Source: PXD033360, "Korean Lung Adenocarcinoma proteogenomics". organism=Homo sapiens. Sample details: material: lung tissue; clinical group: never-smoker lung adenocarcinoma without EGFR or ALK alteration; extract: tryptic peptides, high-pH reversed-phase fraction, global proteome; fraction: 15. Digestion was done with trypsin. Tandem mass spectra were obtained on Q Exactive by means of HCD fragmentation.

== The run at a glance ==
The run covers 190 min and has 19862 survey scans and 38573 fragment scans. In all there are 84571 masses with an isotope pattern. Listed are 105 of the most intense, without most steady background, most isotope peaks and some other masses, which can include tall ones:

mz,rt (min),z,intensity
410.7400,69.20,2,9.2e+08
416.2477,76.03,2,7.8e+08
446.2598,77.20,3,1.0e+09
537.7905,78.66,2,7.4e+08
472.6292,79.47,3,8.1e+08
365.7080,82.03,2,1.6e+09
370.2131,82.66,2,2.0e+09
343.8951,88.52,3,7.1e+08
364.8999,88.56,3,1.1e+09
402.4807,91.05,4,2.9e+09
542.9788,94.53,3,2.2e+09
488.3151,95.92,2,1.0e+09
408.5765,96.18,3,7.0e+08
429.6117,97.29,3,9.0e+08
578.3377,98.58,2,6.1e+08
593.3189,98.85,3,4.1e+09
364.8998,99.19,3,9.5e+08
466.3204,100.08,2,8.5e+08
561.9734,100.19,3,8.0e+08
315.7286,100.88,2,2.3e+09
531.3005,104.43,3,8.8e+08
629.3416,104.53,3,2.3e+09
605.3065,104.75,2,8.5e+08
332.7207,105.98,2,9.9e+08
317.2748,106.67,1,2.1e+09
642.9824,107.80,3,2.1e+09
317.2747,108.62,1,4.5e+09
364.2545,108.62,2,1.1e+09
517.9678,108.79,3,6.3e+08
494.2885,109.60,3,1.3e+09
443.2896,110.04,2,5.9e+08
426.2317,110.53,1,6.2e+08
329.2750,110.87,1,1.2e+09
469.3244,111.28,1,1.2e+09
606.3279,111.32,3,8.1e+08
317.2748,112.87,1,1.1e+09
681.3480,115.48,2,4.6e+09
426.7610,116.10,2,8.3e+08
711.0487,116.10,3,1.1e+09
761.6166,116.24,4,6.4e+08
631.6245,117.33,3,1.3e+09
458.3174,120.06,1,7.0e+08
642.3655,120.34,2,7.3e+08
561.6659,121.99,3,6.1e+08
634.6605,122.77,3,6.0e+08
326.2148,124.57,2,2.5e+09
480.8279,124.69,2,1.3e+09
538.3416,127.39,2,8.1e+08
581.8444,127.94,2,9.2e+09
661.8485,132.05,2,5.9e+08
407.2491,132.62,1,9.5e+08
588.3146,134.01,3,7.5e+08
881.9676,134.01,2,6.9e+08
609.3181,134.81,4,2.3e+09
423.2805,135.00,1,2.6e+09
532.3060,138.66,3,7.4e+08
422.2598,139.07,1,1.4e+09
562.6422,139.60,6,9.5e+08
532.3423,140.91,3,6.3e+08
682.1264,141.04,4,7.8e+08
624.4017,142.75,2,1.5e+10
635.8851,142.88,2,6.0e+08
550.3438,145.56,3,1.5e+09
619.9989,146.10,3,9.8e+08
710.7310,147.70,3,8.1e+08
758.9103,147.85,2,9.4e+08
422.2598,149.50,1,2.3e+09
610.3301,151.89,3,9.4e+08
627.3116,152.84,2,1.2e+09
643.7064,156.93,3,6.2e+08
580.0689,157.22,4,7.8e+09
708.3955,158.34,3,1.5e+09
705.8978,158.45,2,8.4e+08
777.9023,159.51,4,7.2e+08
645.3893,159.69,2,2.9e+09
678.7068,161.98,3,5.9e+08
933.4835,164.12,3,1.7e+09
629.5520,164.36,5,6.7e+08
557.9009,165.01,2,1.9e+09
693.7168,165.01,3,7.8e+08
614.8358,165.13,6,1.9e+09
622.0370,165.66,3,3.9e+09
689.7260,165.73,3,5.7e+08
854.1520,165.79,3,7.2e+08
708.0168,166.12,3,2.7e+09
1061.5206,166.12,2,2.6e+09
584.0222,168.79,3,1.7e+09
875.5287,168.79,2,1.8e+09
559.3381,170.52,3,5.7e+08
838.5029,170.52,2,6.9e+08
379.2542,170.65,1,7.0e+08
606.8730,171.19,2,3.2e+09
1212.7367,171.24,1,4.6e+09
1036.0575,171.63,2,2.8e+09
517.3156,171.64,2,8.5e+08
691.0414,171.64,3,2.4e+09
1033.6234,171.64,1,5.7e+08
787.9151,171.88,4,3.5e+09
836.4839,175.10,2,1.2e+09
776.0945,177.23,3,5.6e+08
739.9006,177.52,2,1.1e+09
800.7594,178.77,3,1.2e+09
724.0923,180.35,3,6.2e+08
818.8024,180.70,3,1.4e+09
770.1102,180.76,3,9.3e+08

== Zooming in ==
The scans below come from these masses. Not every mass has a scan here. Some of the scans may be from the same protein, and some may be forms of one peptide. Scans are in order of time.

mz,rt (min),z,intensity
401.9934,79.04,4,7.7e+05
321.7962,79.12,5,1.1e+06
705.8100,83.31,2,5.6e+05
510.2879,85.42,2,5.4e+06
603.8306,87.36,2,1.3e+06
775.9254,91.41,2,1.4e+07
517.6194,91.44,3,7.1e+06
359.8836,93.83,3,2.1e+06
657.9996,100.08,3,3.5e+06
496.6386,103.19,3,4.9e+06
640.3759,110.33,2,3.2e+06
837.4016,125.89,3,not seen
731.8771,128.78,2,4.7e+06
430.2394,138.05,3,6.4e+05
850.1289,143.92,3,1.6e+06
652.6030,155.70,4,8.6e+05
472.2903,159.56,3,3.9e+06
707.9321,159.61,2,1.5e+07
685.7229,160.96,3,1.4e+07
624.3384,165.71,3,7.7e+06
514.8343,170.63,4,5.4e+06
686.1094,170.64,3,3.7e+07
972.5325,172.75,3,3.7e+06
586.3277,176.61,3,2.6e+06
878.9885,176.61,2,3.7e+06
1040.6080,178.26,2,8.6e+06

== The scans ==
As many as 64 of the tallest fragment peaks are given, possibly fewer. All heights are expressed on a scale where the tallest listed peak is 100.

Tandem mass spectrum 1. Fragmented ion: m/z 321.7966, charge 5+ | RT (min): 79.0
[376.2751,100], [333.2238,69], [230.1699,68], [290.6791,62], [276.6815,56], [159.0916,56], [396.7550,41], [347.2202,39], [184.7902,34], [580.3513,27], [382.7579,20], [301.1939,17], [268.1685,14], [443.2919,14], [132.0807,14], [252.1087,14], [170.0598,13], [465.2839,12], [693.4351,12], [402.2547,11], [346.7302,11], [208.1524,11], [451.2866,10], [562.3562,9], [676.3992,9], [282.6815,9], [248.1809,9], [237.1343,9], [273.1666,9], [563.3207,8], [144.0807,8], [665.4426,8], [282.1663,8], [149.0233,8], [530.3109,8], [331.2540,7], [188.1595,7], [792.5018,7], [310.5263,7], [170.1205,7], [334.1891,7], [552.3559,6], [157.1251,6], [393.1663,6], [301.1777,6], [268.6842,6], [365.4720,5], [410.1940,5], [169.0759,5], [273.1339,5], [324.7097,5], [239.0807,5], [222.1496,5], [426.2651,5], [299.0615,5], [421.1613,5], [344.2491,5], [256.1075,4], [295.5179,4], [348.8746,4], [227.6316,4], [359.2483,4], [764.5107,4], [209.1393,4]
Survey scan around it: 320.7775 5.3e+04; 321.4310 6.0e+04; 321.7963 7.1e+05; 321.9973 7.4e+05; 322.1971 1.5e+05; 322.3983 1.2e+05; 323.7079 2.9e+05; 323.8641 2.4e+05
Explained peaks: y1 +K[TMT6plex] = 376.2751, y2 +W = 562.3562, y3 +N = 676.3992, b2 +[TMT6plex]-RG = 443.2919, b2++ = 222.1496, b3 +H = 580.3513, b3++ = 290.6791, b4 +I = 693.4351, b4++ = 347.2202, b5 +V = 792.5018, b5++ = 396.7550, b6++ +H = 465.2839, b6+++ = 310.5263, y1-NH3 = 359.2483, y2-NH3++ = 273.1666, b2-NH3 = 426.2651, b3-NH3 = 563.3207, b3-NH3++ = 282.1663, a3 = 552.3559, a4 = 665.4426, a5 = 764.5107, internal VH-CO = 209.1393, internal VH = 237.1343, internal HN = 252.1087, immonium W = 159.0916, intact tag = 230.1699
First choice: [TMT6plex]-RGHIVHNWK[TMT6plex]
Posterior probability: 0.99

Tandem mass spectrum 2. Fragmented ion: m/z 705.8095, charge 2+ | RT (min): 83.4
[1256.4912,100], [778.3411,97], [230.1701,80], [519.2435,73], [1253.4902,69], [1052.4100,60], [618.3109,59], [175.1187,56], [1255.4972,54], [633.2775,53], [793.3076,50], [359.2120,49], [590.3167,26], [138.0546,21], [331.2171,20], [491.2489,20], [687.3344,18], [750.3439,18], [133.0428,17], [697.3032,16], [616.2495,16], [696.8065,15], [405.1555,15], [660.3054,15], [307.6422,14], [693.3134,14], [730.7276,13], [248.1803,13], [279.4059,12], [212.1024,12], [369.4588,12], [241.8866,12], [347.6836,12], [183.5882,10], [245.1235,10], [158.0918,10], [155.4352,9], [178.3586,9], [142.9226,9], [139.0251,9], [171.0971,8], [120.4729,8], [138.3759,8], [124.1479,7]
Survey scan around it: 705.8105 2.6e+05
Explained peaks: y1 +R = 175.1187, y5 = 633.2775, y6 +C[Carbamidomethyl] = 793.3076, y8 +C[Carbamidomethyl]V = 1052.4100, b1 +[TMT6plex]-E = 359.2120, b2 +C[Carbamidomethyl] = 519.2435, b3 +V = 618.3109, b4 +C[Carbamidomethyl] = 778.3411, y1-NH3 = 158.0918, y2-NH3 = 245.1235, y3-NH3 = 405.1555, y5-NH3 = 616.2495, a1 = 331.2171, a2 = 491.2489, a3 = 590.3167, a4 = 750.3439, precursor-H2O++ = 696.8065, internal PN = 212.1024, immonium C(cam) = 133.0428, intact tag = 230.1701, precursor-H2O++ iso1 = 697.3032
First choice: [TMT6plex]-EC[Carbamidomethyl]VC[Carbamidomethyl]PNC[Carbamidomethyl]SR
Posterior probability: 0.98

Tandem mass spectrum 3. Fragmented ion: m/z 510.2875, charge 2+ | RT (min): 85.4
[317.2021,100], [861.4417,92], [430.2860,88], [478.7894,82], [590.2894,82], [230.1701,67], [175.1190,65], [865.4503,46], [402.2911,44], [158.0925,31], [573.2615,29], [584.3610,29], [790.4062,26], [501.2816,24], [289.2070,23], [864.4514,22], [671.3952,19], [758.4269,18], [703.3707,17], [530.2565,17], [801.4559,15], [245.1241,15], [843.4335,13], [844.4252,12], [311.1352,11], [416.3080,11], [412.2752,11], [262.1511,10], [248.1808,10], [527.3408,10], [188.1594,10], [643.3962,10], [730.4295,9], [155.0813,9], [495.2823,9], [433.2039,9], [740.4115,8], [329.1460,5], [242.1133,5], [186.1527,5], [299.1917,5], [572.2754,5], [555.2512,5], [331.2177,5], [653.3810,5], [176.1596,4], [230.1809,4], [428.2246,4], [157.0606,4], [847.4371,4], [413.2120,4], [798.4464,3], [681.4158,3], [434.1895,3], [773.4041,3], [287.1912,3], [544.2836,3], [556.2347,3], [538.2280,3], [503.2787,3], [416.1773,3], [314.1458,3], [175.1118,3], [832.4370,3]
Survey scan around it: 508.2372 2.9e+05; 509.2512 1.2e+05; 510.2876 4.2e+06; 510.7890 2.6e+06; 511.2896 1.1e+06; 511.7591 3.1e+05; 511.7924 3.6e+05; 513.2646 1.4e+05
Explained peaks: y1 +R = 175.1190, y2 +S = 262.1511, y6 = 590.2894, y7 +I = 703.3707, b1 +[TMT6plex]-S = 317.2021, b2 +I = 430.2860, b3 +P = 527.3408, b4 +G = 584.3610, b5 +S = 671.3952, b6 +S = 758.4269, y1-NH3 = 158.0925, y2-NH3 = 245.1241, y6-H2O = 572.2754, y6-NH3 = 573.2615, b2-H2O = 412.2752, b5-H2O = 653.3810, b6-H2O = 740.4115, a1 = 289.2070, a2 = 402.2911, a5 = 643.3962, a6 = 730.4295, precursor-H2O++ = 501.2816, internal PG = 155.0813, internal PGS = 242.1133, internal PGSS = 329.1460, internal PGSSS = 416.1773, intact tag = 230.1701
First choice: [TMT6plex]-SIPGSSSR
Posterior probability: 0.99

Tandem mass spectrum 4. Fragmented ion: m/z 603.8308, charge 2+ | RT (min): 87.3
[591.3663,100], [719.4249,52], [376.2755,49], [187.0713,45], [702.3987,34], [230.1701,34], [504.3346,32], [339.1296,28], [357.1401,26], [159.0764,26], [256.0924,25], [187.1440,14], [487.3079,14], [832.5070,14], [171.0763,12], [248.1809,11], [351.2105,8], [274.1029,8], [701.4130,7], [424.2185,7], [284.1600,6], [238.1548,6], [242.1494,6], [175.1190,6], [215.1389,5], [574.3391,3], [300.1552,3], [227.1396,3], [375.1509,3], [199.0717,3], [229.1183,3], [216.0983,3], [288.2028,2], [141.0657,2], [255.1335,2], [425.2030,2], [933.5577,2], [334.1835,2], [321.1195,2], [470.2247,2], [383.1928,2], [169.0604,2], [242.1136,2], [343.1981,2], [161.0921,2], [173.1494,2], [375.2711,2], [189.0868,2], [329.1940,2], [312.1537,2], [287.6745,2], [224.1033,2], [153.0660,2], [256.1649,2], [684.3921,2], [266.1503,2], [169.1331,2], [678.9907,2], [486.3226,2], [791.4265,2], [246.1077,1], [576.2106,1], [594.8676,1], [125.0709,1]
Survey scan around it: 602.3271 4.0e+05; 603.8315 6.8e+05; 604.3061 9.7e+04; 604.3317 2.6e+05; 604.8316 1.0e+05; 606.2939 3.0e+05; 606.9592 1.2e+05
Explained peaks: y1 +K[TMT6plex] = 376.2755, y2 +Q = 504.3346, y3 +S = 591.3663, y4 +Q = 719.4249, y5 +L = 832.5070, y6 +T = 933.5577, b2 +DA = 187.0713, b3 +S = 274.1029, b4 +T = 375.1509, y2-H2O = 486.3226, y2-NH3 = 487.3079, y3-NH3 = 574.3391, y4-H2O = 701.4130, y4-NH3 = 702.3987, y4-H2O++ = 351.2105, b2-H2O = 169.0604, b3-H2O = 256.0924, b4-H2O = 357.1401, b5-H2O = 470.2247, a2 = 159.0764, a3 = 246.1077, internal ST-CO = 161.0921, internal ST-H2O = 171.0763, internal TL-CO = 187.1440, internal ST = 189.0868, internal TL = 215.1389, internal QS = 216.0983, internal LQ = 242.1494, internal TLQ = 343.1981, intact tag = 230.1701
First choice: DASTLQSQK[TMT6plex]
Posterior probability: 0.99

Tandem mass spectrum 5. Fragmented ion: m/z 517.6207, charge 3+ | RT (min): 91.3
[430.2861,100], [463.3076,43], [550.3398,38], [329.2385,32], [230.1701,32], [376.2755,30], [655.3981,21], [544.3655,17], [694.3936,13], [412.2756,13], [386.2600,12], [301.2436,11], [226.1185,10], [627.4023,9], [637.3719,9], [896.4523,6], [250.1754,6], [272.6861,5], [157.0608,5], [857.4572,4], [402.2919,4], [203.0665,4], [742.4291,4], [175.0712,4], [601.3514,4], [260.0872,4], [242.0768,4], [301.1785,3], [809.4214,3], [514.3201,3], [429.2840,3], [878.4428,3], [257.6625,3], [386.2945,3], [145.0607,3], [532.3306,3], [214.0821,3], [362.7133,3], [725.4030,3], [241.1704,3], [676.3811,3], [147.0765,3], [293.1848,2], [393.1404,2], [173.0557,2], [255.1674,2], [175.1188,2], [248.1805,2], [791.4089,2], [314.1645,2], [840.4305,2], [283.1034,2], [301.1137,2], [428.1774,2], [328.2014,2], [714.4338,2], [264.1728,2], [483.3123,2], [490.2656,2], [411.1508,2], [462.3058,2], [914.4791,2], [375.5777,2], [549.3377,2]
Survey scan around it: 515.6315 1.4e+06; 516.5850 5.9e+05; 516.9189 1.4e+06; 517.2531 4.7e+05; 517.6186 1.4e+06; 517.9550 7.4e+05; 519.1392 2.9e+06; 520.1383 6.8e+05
Explained peaks: y1 +K[TMT6plex] = 376.2755, y2 +S = 463.3076, y3 +S = 550.3398, y4 +S = 637.3719, y5 +G = 694.3936, y6 +D = 809.4214, y7 +S = 896.4523, b1 +[TMT6plex]-V = 329.2385, b2 +T = 430.2861, b4 +PQ = 655.3981, b5 +S = 742.4291, b6 +D = 857.4572, b7 +G = 914.4791, y3-H2O = 532.3306, y5-H2O = 676.3811, y6-H2O = 791.4089, y7-H2O = 878.4428, b2-H2O = 412.2756, b5-NH3 = 725.4030, b6-NH3 = 840.4305, a1 = 301.2436, a2 = 402.2919, a4 = 627.4023, a5 = 714.4338, internal GS = 145.0607, internal SS-CO = 147.0765, internal SS-H2O = 157.0608, internal DG = 173.0557, internal SS = 175.0712, internal SD = 203.0665, internal PQ = 226.1185, internal SDG-H2O = 242.0768, internal SDG = 260.0872, internal PQSD = 428.1774, intact tag = 230.1701
First choice: [TMT6plex]-VTPQSDGSSSK[TMT6plex]
Posterior probability: 0.99

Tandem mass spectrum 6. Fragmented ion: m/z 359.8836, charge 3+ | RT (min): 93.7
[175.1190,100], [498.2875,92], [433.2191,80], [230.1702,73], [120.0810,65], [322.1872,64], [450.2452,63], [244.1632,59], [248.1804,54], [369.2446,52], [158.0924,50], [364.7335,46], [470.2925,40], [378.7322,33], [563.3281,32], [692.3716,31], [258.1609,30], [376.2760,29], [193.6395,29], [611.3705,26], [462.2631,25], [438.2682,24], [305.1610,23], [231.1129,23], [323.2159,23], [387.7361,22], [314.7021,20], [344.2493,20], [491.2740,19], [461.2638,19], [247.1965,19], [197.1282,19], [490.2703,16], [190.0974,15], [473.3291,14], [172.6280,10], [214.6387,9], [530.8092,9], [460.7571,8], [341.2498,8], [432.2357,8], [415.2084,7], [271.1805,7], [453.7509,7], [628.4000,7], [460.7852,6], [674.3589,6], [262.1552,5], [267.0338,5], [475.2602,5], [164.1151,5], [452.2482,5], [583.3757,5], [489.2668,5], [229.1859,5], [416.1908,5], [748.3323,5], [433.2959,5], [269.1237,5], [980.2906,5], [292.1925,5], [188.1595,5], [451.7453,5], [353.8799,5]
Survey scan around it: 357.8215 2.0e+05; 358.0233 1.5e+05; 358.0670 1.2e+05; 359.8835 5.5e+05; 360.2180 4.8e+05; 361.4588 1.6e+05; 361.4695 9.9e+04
Explained peaks: y1 +R = 175.1190, y2 +F = 322.1872, y4 +GA = 450.2452, y5 +I = 563.3281, y6 +E = 692.3716, b1++ +[TMT6plex]-R = 193.6395, b2++ +E = 258.1609, b3 +I = 628.4000, b3++ = 314.7021, b5++ +GA = 378.7322, y1-NH3 = 158.0924, y2-NH3 = 305.1610, y4-H2O = 432.2357, y4-NH3 = 433.2191, y6-H2O = 674.3589, b2-NH3 = 498.2875, b3-NH3 = 611.3705, precursor-H2O+++ = 353.8799, immonium F = 120.0810, intact tag = 230.1702
First choice: [TMT6plex]-REIGAFR
Posterior probability: 0.60
Alternative assignments: [TMT6plex]-ERIGAFR - 0.15; none of these - 0.25

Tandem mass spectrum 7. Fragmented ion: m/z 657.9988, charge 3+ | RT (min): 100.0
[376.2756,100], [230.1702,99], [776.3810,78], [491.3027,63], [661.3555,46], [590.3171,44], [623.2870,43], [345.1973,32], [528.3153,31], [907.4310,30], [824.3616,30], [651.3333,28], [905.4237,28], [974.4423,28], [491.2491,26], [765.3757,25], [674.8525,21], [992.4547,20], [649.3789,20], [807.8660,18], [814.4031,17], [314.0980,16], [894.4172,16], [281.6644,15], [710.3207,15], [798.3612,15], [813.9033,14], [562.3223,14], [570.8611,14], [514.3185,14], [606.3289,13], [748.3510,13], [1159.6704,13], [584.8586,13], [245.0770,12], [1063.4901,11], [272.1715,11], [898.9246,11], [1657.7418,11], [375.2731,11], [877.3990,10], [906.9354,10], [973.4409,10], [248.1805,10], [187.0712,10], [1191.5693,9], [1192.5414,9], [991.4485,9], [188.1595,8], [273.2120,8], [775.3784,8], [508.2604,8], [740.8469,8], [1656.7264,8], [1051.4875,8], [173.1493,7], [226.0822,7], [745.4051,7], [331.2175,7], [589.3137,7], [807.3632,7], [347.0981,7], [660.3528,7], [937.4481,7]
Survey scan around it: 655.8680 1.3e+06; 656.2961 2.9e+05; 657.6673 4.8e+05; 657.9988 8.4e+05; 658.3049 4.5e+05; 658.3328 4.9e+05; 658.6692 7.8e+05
Explained peaks: y1 +K[TMT6plex] = 376.2756, y2 +D = 491.3027, y3 +D = 606.3289, y10++ = 674.8525, y12++ +YD = 813.9033, b1 +[TMT6plex]-D = 345.1973, b2 +Y = 508.2604, b3 +D = 623.2870, b4 +S = 710.3207, b5 +N = 824.3616, b6 +L = 937.4481, b7 +N = 1051.4875, b11++ = 740.8469, b12++ +D = 798.3612, y4-NH3 = 745.4051, b9-NH3 = 1192.5414, intact tag = 230.1702, y12++ iso1 = 814.4031
First choice: [TMT6plex]-DYDSNLNASRDDK[TMT6plex] picked at isotope +1
Posterior probability: 0.99

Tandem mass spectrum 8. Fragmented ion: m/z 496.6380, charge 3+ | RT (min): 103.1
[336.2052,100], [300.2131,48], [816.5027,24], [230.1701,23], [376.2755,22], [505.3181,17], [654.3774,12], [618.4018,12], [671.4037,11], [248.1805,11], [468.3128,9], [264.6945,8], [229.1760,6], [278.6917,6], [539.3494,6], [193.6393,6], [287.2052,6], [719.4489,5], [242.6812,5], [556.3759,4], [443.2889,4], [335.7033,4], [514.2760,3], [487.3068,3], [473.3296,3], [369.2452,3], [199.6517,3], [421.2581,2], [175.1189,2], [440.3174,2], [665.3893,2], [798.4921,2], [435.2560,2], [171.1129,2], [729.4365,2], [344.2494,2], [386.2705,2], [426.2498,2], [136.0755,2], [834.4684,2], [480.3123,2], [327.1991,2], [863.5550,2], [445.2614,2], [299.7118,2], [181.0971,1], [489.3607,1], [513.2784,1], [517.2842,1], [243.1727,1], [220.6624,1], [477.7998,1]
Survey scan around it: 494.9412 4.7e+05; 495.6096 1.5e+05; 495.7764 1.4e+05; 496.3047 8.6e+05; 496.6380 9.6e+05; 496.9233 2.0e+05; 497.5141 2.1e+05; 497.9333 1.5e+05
Explained peaks: y1 +K[TMT6plex] = 376.2755, y2 +E = 505.3181, y3 +L = 618.4018, y4 +T = 719.4489, y5 +P = 816.5027, b1 +[TMT6plex]-R = 386.2705, b1++ = 193.6393, b2++ +V = 243.1727, b3 +A = 556.3759, b3++ = 278.6917, b4 +D = 671.4037, b4++ = 336.2052, b6++ +PT = 435.2560, y2-H2O = 487.3068, y5-H2O = 798.4921, b2-NH3 = 468.3128, b3-NH3 = 539.3494, b4-NH3 = 654.3774, b4-H2O++ = 327.1991, b6-H2O++ = 426.2498, internal VA = 171.1129, intact tag = 230.1701
First choice: [TMT6plex]-RVADPTLEK[TMT6plex] picked at isotope +1
Posterior probability: 0.99

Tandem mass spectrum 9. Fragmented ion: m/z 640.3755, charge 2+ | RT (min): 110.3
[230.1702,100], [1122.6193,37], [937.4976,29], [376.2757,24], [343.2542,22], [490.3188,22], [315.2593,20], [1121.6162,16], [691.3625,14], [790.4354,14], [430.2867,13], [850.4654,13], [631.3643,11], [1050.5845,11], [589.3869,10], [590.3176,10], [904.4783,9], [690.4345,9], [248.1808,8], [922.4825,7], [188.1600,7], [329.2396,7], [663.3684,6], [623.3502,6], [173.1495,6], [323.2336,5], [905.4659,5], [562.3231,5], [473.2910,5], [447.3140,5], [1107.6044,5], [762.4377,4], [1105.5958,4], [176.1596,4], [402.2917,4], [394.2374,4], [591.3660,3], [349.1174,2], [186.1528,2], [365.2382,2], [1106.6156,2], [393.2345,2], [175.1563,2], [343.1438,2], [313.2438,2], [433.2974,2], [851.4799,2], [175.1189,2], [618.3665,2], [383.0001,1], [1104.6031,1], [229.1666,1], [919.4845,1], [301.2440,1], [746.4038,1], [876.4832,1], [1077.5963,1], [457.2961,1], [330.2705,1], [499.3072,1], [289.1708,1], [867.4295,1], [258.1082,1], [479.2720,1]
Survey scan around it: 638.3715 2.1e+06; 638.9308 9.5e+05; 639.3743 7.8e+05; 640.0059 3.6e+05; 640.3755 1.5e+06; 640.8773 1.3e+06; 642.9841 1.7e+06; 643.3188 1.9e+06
Explained peaks: y1 +K[TMT6plex] = 376.2757, y2 +N = 490.3188, y3 +V = 589.3869, y4 +T = 690.4345, y5 +C[Carbamidomethyl] = 850.4654, y6 +S = 937.4976, b1 +[TMT6plex]-L = 343.2542, b2 +S = 430.2867, b3 +C[Carbamidomethyl] = 590.3176, b4 +T = 691.3625, b5 +V = 790.4354, b6 +N = 904.4783, y2-NH3 = 473.2910, y6-H2O = 919.4845, a1 = 315.2593, a2 = 402.2917, a3 = 562.3231, a4 = 663.3684, a5 = 762.4377, a6 = 876.4832, precursor-H2O++ = 631.3643, internal SC[Carbamidomethyl]T = 349.1174, intact tag = 230.1702
First choice: [TMT6plex]-LSC[Carbamidomethyl]TVNK[TMT6plex]
Posterior probability: 0.99

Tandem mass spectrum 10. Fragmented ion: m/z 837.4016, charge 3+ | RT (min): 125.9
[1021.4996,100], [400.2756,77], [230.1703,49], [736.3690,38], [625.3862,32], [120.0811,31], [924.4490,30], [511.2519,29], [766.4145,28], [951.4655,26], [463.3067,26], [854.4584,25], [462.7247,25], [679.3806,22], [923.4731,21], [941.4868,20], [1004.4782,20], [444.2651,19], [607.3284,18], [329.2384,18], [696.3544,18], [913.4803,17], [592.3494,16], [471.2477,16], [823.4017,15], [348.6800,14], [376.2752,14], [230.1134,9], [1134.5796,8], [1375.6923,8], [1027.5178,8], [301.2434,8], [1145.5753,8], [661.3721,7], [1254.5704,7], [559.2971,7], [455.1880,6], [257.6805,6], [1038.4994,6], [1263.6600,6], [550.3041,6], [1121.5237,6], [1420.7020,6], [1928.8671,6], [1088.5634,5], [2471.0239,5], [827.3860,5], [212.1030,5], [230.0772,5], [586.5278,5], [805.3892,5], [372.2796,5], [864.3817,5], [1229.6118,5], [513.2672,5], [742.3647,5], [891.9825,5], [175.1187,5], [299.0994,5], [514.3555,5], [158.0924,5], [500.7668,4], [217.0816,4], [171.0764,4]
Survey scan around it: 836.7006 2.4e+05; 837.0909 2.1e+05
Explained peaks: y1 +K[TMT6plex] = 376.2752, y2 +S = 463.3067, y3 +E = 592.3494, y4 +S = 679.3806, y5 +S = 766.4145, y6 +F = 913.4803, y7 +N = 1027.5178, b1 +[TMT6plex]-V = 329.2384, b2 +D = 444.2651, b3 +Y = 607.3284, b4 +E = 736.3690, b5 +S = 823.4017, b6 +Q = 951.4655, b7 +S = 1038.4994, b9 +TD = 1254.5704, y4-H2O = 661.3721, b5-H2O = 805.3892, b8-H2O = 1121.5237, a1 = 301.2434, immonium F = 120.0811, intact tag = 230.1703
First choice: [TMT6plex]-VDYESQSTDTQNFSSESK[TMT6plex]
Posterior probability: 0.99

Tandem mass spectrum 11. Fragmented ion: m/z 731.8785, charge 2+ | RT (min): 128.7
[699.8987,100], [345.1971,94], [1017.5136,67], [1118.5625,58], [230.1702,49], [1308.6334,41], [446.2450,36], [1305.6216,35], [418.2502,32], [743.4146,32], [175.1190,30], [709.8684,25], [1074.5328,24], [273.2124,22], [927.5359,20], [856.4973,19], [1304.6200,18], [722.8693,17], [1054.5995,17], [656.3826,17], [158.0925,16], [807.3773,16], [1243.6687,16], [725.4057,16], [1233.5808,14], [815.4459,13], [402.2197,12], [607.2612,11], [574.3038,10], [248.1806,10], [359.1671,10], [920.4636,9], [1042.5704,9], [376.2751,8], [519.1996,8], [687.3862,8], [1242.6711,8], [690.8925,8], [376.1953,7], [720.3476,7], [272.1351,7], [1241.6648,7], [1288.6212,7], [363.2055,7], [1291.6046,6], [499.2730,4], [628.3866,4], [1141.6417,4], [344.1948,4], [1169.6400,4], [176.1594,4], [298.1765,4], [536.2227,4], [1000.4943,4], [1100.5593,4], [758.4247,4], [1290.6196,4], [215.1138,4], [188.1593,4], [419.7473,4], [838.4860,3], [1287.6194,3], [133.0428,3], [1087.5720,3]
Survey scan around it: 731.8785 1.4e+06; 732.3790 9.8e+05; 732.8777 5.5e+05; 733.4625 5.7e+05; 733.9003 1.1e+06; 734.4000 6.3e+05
Explained peaks: y1 +R = 175.1190, y4 +SGG = 376.1953, y5 +C[Carbamidomethyl] = 536.2227, y6 +A = 607.2612, y7 +L = 720.3476, y8 +S = 807.3773, y9 +L = 920.4636, y10 +P = 1017.5136, y11 +T = 1118.5625, b1 +[TMT6plex]-D = 345.1971, b2 +T = 446.2450, b4 +PL = 656.3826, b5 +S = 743.4146, b6 +L = 856.4973, b7 +A = 927.5359, b8 +C[Carbamidomethyl] = 1087.5720, y1-NH3 = 158.0925, y2-NH3 = 215.1138, y3-NH3 = 272.1351, y4-NH3 = 359.1671, y5-NH3 = 519.1996, y10-NH3 = 1000.4943, y11-H2O = 1100.5593, b5-H2O = 725.4057, b6-H2O = 838.4860, a2 = 418.2502, a4 = 628.3866, precursor-H2O++ = 722.8693, internal PLS = 298.1765, immonium C(cam) = 133.0428, intact tag = 230.1702
First choice: [TMT6plex]-DTPLSLAC[Carbamidomethyl]SGGR
Posterior probability: 0.99

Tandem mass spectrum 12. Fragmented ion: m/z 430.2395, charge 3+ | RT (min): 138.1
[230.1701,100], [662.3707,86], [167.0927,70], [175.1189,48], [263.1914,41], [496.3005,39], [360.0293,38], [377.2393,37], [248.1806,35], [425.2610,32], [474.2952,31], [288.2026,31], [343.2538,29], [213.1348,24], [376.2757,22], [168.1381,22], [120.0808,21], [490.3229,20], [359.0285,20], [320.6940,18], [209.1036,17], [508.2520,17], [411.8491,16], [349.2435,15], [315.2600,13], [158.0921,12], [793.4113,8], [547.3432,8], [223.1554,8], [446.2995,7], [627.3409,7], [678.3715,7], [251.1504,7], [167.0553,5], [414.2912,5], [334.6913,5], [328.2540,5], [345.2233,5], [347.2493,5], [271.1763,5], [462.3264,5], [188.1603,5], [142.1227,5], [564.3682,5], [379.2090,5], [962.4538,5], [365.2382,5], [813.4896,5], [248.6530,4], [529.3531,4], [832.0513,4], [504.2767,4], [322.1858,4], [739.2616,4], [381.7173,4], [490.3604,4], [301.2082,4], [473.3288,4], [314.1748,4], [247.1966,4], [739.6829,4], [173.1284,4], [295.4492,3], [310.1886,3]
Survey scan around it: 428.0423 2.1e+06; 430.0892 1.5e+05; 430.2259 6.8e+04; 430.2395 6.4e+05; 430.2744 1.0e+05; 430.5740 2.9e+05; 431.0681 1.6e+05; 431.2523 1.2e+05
Explained peaks: y1 +R = 175.1189, y2 +I = 288.2026, y3 +H = 425.2610, y3++ = 213.1348, y4 +A = 496.3005, y4++ = 248.6530, y5 +M = 627.3409, y5++ = 314.1748, b1 +[TMT6plex]-F = 377.2393, b2 +L = 490.3229, b3 +G = 547.3432, b4 +D = 662.3707, b5 +M = 793.4113, y1-NH3 = 158.0921, y2-NH3 = 271.1763, a1 = 349.2435, a2 = 462.3264, internal AHI = 322.1858, immonium F = 120.0808, intact tag = 230.1701
First choice: [TMT6plex]-FLGDMAHIR
Posterior probability: 0.99

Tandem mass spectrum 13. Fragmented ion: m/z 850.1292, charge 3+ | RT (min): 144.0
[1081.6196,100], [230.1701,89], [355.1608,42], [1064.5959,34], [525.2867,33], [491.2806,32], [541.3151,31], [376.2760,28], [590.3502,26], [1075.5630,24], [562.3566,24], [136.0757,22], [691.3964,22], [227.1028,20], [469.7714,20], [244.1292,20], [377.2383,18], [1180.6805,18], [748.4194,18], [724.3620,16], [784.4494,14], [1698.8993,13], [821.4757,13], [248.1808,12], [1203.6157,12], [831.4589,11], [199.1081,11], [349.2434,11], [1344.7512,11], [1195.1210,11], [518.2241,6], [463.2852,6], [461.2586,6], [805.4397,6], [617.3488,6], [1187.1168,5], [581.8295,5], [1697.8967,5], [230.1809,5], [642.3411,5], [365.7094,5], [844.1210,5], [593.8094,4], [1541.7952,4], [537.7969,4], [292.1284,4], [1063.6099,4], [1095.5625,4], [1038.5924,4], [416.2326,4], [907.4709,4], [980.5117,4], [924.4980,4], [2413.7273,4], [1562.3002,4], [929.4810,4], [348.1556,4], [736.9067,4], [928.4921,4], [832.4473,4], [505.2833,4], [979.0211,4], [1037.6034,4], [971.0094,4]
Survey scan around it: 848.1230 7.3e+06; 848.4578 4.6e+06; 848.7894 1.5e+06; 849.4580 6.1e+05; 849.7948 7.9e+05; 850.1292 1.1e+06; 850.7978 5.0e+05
Explained peaks: y1 +K[TMT6plex] = 376.2760, y7 = 1081.6196, y7++ = 541.3151, y8 +V = 1180.6805, y12 = 1697.8967, y14++ +GT = 928.4921, y15++ +T = 979.0211, b1 +[TMT6plex]-F = 377.2383, b2 +N = 491.2806, b3 +V = 590.3502, b4 +T = 691.3964, b5 +G = 748.4194, b8 +TPE = 1075.5630, b9 +Q = 1203.6157, y7-H2O = 1063.6099, y7-NH3 = 1064.5959, b6-H2O = 831.4589, b6-NH3 = 832.4473, a1 = 349.2434, a2 = 463.2852, a3 = 562.3566, internal TP = 199.1081, internal PE = 227.1028, internal QY = 292.1284, internal PYS = 348.1556, internal PEQ = 355.1608, internal PEQY = 518.2241, immonium Y = 136.0757, intact tag = 230.1701, y12 iso1 = 1698.8993
First choice: [TMT6plex]-FNVTGTPEQYVPYSTTRK[TMT6plex] picked at isotope +2
Posterior probability: 0.99

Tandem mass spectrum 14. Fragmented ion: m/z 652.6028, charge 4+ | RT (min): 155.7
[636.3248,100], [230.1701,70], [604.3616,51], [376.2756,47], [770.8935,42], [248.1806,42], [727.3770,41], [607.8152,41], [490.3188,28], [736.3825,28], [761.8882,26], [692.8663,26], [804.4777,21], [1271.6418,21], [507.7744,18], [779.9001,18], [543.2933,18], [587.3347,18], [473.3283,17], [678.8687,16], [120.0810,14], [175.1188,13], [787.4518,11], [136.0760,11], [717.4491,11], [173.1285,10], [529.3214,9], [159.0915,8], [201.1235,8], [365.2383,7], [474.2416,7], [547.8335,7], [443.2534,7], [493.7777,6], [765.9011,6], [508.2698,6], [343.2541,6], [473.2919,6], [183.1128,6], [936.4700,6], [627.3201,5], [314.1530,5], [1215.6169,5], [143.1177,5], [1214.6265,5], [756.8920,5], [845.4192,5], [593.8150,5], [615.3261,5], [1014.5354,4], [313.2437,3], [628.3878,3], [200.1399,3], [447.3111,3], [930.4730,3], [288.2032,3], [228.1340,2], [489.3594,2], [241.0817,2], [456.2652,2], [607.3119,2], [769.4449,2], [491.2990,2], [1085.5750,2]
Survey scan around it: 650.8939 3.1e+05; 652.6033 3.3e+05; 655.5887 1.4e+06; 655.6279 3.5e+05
Explained peaks: y1 +K[TMT6plex] = 376.2756, y2 +N = 490.3188, y3 +N = 604.3616, y4 +L = 717.4491, y5 +S = 804.4777, b5++ = 443.2534, b6 +E = 1014.5354, b6++ = 507.7744, b7 +A = 1085.5750, b7++ = 543.2933, b8 +E = 1214.6265, b8++ = 607.8152, b9 +G = 1271.6418, b9++ = 636.3248, b10++ +I = 692.8663, b11++ +S = 736.3825, b12++ +S = 779.9001, b13++ +M = 845.4192, y2-NH3 = 473.2919, y3-NH3 = 587.3347, y5-NH3 = 787.4518, b9-H2O++ = 627.3201, b11-H2O++ = 727.3770, b12-H2O++ = 770.8935, b15-H2O++ = 936.4700, internal IS-CO = 173.1285, internal IS-H2O = 183.1128, internal LN-CO = 200.1399, internal IS = 201.1235, internal LN = 228.1340, intact tag = 230.1701
First choice: [TMT6plex]-RIQEEEAEGISSMLSLNNK[TMT6plex] picked at isotope +1
Posterior probability: 0.99

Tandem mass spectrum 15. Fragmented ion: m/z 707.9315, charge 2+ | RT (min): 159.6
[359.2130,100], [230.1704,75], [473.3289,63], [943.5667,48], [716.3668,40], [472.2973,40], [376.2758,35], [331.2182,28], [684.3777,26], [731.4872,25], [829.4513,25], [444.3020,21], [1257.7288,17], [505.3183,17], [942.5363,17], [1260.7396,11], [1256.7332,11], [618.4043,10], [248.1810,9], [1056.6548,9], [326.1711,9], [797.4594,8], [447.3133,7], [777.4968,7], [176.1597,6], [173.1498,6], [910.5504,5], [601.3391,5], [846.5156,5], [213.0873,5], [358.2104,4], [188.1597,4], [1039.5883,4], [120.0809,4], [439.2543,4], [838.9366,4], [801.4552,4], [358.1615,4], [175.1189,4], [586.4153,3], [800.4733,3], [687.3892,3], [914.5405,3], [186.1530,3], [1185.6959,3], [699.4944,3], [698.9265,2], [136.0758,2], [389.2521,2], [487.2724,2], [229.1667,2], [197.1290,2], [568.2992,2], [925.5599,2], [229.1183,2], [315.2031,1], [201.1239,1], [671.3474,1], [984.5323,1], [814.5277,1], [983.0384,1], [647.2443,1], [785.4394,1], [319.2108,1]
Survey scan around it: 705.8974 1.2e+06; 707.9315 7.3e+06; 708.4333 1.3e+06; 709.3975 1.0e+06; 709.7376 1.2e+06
Explained peaks: y1 +K[TMT6plex] = 376.2758, y2 +P = 473.3289, y3 +I = 586.4153, y4 +L = 699.4944, y5 +D = 814.5277, y6 +E = 943.5667, y7 +L = 1056.6548, b1 +[TMT6plex]-E = 359.2130, b2 +L = 472.2973, b3 +E = 601.3391, b4 +D = 716.3668, b5 +L = 829.4513, b6 +I = 942.5363, b7 +P = 1039.5883, y6-H2O = 925.5599, a1 = 331.2182, a2 = 444.3020, a5 = 801.4552, a6 = 914.5405, precursor-H2O++ = 698.9265, internal DL-CO = 201.1239, internal DL = 229.1183, internal LED = 358.1615, internal DLIP = 439.2543, intact tag = 230.1704
First choice: [TMT6plex]-ELEDLIPK[TMT6plex]
Posterior probability: 0.99

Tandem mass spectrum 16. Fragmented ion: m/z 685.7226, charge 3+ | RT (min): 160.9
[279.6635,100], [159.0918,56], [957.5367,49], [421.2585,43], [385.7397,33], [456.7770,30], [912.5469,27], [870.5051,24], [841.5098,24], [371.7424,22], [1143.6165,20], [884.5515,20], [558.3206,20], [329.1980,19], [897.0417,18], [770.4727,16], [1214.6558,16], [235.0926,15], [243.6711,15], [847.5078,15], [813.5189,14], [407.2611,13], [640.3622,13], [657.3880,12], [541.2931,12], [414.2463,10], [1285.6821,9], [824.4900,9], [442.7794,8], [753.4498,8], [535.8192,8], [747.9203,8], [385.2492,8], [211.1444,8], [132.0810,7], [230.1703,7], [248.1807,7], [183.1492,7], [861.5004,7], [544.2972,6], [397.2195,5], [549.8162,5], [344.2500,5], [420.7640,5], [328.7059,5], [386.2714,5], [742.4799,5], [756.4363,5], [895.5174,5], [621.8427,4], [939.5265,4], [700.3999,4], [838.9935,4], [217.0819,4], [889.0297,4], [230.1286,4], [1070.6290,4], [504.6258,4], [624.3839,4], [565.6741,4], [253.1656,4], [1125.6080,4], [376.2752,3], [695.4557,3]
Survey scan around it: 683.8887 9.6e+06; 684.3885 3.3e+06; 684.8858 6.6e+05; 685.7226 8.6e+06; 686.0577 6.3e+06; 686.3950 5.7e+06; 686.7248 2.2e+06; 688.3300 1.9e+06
Explained peaks: no assignments
First choice: no peptide assigned

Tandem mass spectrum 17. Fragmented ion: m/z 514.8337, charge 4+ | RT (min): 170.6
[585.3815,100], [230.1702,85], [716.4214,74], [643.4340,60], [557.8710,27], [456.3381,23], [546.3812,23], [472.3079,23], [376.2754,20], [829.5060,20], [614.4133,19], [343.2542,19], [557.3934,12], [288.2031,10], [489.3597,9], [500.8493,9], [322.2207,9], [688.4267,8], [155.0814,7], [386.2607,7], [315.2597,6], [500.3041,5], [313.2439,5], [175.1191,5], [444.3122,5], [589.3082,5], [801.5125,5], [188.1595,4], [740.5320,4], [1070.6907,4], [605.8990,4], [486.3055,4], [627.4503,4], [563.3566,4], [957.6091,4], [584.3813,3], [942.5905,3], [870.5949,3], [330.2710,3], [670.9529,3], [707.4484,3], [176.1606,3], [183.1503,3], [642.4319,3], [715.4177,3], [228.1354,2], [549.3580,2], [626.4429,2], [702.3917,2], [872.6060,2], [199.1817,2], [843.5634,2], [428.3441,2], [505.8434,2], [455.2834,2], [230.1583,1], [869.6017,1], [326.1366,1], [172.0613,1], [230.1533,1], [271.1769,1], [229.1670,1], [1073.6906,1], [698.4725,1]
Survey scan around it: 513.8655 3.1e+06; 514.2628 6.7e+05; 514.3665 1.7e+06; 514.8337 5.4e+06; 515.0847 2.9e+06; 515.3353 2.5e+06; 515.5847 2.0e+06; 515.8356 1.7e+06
Explained peaks: y1 +K[TMT6plex] = 376.2754, y2 +L = 489.3597, y3 +G = 546.3812, y4 +P = 643.4340, y4++ = 322.2207, y5++ +K[TMT6plex] = 500.8493, y6++ +N = 557.8710, y7++ +L = 614.4133, y8++ +I = 670.9529, b1 +[TMT6plex]-L = 343.2542, b2 +L = 456.3381, b3 +E = 585.3815, b4 +M = 716.4214, b5 +I = 829.5060, b6 +L = 942.5905, b8++ +NK[TMT6plex] = 707.4484, y6-NH3++ = 549.3580, y7-NH3++ = 605.8990, a1 = 315.2597, a2 = 428.3441, a4 = 688.4267, a5 = 801.5125, internal PG = 155.0814, internal LN = 228.1354, internal NK[TMT6plex]-CO = 444.3122, internal NK[TMT6plex] = 472.3079, internal ILNK[TMT6plex] = 698.4725, intact tag = 230.1702
First choice: [TMT6plex]-LLEMILNK[TMT6plex]PGLK[TMT6plex]
Posterior probability: 0.99

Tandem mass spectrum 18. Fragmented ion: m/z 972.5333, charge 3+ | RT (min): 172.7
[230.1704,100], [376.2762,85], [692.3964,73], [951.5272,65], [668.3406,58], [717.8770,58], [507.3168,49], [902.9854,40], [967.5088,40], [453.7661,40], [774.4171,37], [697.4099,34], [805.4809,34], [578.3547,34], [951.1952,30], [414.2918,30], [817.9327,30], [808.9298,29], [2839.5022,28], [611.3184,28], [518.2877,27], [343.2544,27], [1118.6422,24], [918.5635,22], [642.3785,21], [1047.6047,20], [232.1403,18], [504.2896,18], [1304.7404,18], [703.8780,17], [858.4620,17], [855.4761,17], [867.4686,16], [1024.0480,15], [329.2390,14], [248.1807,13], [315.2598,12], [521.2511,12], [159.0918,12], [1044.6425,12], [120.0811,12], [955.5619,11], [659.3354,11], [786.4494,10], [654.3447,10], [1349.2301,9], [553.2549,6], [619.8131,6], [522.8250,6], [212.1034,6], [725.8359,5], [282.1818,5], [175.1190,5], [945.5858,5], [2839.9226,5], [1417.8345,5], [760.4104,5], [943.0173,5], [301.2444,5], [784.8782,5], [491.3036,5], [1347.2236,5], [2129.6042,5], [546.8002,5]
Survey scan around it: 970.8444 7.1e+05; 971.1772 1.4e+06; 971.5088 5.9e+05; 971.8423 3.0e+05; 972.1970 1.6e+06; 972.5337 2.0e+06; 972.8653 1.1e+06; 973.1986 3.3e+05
Explained peaks: y1 +K[TMT6plex] = 376.2762, y2 +M = 507.3168, y3 +A = 578.3547, y4 +N = 692.3964, y5 +I = 805.4809, y6 +L = 918.5635, y7 +E = 1047.6047, y8 +A = 1118.6422, y10 +SV = 1304.7404, y11 +I = 1417.8345, b1 +[TMT6plex]-L = 343.2544, b2 +A = 414.2918, b5 +PAN[Deamidated] = 697.4099, a1 = 315.2598, precursor-CH4SO+++ = 951.1952, intact tag = 230.1704, precursor-CH4SO+++ iso1 = 951.5272
First choice: [TMT6plex]-LAPAN[Deamidated]GM[Oxidation]PTGENVISVAELINAMK[TMT6plex]
Posterior probability: 0.70
Alternative assignments: [TMT6plex]-LAPANGM[Oxidation]PTGENVISVAELINAMK[TMT6plex] picked at isotope +1 - 0.15; none of these - 0.15

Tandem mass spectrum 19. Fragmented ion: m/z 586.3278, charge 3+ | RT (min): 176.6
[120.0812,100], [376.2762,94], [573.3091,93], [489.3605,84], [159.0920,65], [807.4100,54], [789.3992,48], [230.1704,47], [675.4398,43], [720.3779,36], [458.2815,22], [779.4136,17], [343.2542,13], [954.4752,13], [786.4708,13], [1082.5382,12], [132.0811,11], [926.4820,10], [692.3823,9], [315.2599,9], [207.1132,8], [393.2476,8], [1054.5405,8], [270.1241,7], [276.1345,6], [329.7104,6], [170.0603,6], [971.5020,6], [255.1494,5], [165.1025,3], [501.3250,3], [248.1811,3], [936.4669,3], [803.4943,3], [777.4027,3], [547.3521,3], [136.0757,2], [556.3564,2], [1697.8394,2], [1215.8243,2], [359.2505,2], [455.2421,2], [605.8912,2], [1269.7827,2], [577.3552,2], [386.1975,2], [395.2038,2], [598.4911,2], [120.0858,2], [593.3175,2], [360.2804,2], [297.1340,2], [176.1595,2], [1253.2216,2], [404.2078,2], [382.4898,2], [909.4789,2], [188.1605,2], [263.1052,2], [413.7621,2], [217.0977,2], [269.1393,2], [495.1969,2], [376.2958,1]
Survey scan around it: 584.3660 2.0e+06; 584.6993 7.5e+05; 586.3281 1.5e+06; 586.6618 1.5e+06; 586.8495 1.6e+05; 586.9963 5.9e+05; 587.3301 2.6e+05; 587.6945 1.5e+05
Explained peaks: y1 +K[TMT6plex] = 376.2762, y2 +L = 489.3605, y3 +W = 675.4398, y4 +Q = 803.4943, b1 +[TMT6plex]-I = 343.2542, b2 +D = 458.2815, b3 +D = 573.3091, b4 +F = 720.3779, b5 +S = 807.4100, b6 +F = 954.4752, b7 +Q = 1082.5382, y1-NH3 = 359.2505, y3-NH3++ = 329.7104, y4-NH3 = 786.4708, b5-H2O = 789.3992, b6-H2O = 936.4669, a1 = 315.2599, a4 = 692.3823, a5 = 779.4136, a6 = 926.4820, a7 = 1054.5405, internal DF = 263.1052, internal FQ = 276.1345, immonium F = 120.0812, immonium W = 159.0920, intact tag = 230.1704
First choice: [TMT6plex]-IDDFSFQWLK[TMT6plex]
Posterior probability: 0.99

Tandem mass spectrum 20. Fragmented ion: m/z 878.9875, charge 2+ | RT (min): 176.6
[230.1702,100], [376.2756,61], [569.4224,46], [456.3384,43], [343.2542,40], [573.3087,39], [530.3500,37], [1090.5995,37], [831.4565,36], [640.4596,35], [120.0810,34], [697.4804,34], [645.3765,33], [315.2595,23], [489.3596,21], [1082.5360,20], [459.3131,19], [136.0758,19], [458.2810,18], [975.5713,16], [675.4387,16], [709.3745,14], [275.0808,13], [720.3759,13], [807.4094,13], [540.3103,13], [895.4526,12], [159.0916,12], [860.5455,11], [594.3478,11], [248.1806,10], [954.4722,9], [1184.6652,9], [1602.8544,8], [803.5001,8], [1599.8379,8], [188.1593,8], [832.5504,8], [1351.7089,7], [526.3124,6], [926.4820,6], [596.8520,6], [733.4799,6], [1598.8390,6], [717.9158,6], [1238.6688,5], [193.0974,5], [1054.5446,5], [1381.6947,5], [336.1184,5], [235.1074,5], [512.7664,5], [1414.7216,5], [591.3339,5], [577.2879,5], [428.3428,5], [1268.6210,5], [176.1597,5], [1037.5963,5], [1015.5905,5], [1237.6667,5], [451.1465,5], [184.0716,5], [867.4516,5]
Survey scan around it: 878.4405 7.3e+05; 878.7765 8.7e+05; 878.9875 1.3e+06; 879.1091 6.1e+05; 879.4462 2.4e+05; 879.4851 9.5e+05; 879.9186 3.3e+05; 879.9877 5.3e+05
The same neutral mass as scan 19, at another charge and at about the same time. Recurring here: scan 19's b4, b5, b6, b7, y1, y2, y3 and y4.
Explained peaks: y1 +K[TMT6plex] = 376.2756, y2 +L = 489.3596, y3 +W = 675.4387, y4 +Q = 803.5001, y6 +SF = 1037.5963, y7 +F = 1184.6652, y9 +DD = 1414.7216, b1 +[TMT6plex]-I = 343.2542, b2 +D = 458.2810, b3 +D = 573.3087, b4 +F = 720.3759, b5 +S = 807.4094, b6 +F = 954.4722, b7 +Q = 1082.5360, b8 +W = 1268.6210, b9 +L = 1381.6947, a1 = 315.2595, a6 = 926.4820, a7 = 1054.5446, immonium F = 120.0810, immonium W = 159.0916, intact tag = 230.1702
First choice: [TMT6plex]-IDDFSFQWLK[TMT6plex]
Posterior probability: 0.99
Likely co-fragmented peptide: [TMT6plex]-LLLAGYDDFNC[Carbamidomethyl]NIWDAM[Oxidation]K[TMT6plex] (3+, m/z 878.44): b2 = 456.3384, b3 = 569.4224, y3 = 594.3478, b4 = 640.4596, b5 = 697.4804, y4 = 709.3745, b6 = 860.5455, y5 = 895.4526, b7 = 975.5713, b8 = 1090.5995, b9 = 1237.6667, b10 = 1351.7089

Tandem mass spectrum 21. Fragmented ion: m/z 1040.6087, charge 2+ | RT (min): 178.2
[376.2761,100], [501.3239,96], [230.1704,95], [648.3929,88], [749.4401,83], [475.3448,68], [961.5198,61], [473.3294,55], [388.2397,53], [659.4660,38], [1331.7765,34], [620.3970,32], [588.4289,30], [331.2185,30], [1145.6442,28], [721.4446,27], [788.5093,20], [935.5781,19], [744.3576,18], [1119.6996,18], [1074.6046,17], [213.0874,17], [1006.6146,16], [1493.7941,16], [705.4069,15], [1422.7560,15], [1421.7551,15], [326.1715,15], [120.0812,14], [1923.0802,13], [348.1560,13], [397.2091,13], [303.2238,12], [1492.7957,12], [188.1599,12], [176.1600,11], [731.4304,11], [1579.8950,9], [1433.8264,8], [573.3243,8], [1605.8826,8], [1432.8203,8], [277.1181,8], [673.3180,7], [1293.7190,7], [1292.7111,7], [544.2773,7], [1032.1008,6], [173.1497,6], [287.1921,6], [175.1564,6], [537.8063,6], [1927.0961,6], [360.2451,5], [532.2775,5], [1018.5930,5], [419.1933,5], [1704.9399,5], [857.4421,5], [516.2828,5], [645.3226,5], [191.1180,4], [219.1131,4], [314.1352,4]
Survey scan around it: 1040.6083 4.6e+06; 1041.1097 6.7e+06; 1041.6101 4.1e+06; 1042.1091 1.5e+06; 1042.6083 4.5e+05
Explained peaks: y1 +K[TMT6plex] = 376.2761, y2 +V = 475.3448, y3 +I = 588.4289, y4 +A = 659.4660, y5 +E = 788.5093, y6 +F = 935.5781, y7 +A = 1006.6146, y8 +L = 1119.6996, y10 +PD = 1331.7765, y11 +T = 1432.8203, y12 +F = 1579.8950, b1 +[TMT6plex]-T = 331.2185, b2 +G = 388.2397, b3 +L = 501.3239, b4 +F = 648.3929, b5 +T = 749.4401, b7 +PD = 961.5198, b8 +L = 1074.6046, b9 +A = 1145.6442, b10 +F = 1292.7111, b11 +E = 1421.7551, b12 +A = 1492.7957, b13 +I = 1605.8826, b14 +V = 1704.9399, b5-H2O = 731.4304, a1 = 303.2238, a2 = 360.2451, a3 = 473.3294, a4 = 620.3970, a5 = 721.4446, precursor-NH3++ = 1032.1008, internal AF-CO = 191.1180, internal PD = 213.0874, internal AF = 219.1131, internal FE = 277.1181, internal TPD = 314.1352, internal PDL = 326.1715, internal AFE = 348.1560, internal PDLA = 397.2091, internal AFEA = 419.1933, internal PDLAF = 544.2773, internal PDLAFE = 673.3180, immonium F = 120.0812, intact tag = 230.1704, b10 iso1 = 1293.7190, b11 iso1 = 1422.7560, y11 iso1 = 1433.8264, b12 iso1 = 1493.7941
First choice: [TMT6plex]-TGLFTPDLAFEAIVK[TMT6plex]
Posterior probability: 0.99

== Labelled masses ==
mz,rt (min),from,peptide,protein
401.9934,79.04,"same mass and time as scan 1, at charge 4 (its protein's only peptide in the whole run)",[TMT6plex]-RGHIVHNWK[TMT6plex],PLEK2 (rests on one peptide)
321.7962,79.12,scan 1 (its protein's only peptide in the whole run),[TMT6plex]-RGHIVHNWK[TMT6plex],PLEK2 (rests on one peptide)
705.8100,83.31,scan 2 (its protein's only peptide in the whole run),[TMT6plex]-EC[Carbamidomethyl]VC[Carbamidomethyl]PNC[Carbamidomethyl]SR,ATXN7L3 (rests on one peptide)
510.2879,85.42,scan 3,[TMT6plex]-SIPGSSSR,ITPR3
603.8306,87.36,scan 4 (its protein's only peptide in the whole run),DASTLQSQK[TMT6plex],HMGN4 (rests on one peptide)
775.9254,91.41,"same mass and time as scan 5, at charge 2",[TMT6plex]-VTPQSDGSSSK[TMT6plex],HSPA4
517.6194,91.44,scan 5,[TMT6plex]-VTPQSDGSSSK[TMT6plex],HSPA4
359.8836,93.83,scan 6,[TMT6plex]-REIGAFR (uncertain),-
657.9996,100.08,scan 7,[TMT6plex]-DYDSNLNASRDDK[TMT6plex] picked at isotope +1,ITPR3
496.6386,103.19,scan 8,[TMT6plex]-RVADPTLEK[TMT6plex] picked at isotope +1,ITPR3
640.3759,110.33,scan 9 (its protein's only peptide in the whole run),[TMT6plex]-LSC[Carbamidomethyl]TVNK[TMT6plex],FLT1 (rests on one peptide)
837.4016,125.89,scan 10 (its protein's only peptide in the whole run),[TMT6plex]-VDYESQSTDTQNFSSESK[TMT6plex],IGFBP3 (rests on one peptide)
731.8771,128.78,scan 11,[TMT6plex]-DTPLSLAC[Carbamidomethyl]SGGR,ANKHD1 (or a close relative)
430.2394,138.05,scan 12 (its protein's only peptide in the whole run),[TMT6plex]-FLGDMAHIR,NT5DC2 (rests on one peptide)
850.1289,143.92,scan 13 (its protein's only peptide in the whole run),[TMT6plex]-FNVTGTPEQYVPYSTTRK[TMT6plex] picked at isotope +2,NDUFA12 (rests on one peptide)
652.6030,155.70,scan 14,[TMT6plex]-RIQEEEAEGISSMLSLNNK[TMT6plex] picked at isotope +1,ITPR3
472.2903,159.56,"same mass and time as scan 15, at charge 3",[TMT6plex]-ELEDLIPK[TMT6plex],ANKHD1
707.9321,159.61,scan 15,[TMT6plex]-ELEDLIPK[TMT6plex],ANKHD1
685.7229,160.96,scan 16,not assigned,-
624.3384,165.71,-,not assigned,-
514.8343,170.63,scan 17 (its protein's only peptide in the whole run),[TMT6plex]-LLEMILNK[TMT6plex]PGLK[TMT6plex],AKR1C2 (rests on one peptide)
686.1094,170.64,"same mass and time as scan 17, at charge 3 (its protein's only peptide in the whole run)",[TMT6plex]-LLEMILNK[TMT6plex]PGLK[TMT6plex],AKR1C2 (rests on one peptide)
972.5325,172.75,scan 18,[TMT6plex]-LAPAN[Deamidated]GM[Oxidation]PTGENVISVAELINAMK[TMT6plex] (uncertain),LETM1
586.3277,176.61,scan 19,[TMT6plex]-IDDFSFQWLK[TMT6plex],TLR3
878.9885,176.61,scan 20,[TMT6plex]-IDDFSFQWLK[TMT6plex],TLR3
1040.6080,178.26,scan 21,[TMT6plex]-TGLFTPDLAFEAIVK[TMT6plex],DNM2

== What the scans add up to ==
- Scans 3, 7, 8 and 14: 4 peptides of Inositol 1,4,5-trisphosphate-gated calcium channel ITPR3 (ITPR3, Q14573). These scans cover residues 814-826, 1458-1466, 1834-1841 and 2076-2094 of its 2671 residues.
- Scans 11 and 15: 2 peptides of Ankyrin repeat and KH domain-containing protein 1 (ANKHD1, Q8IWZ3). These scans cover residues 1123-1134 and 1769-1776 of its 2542 residues. 1 of the peptides could also come from a close relative.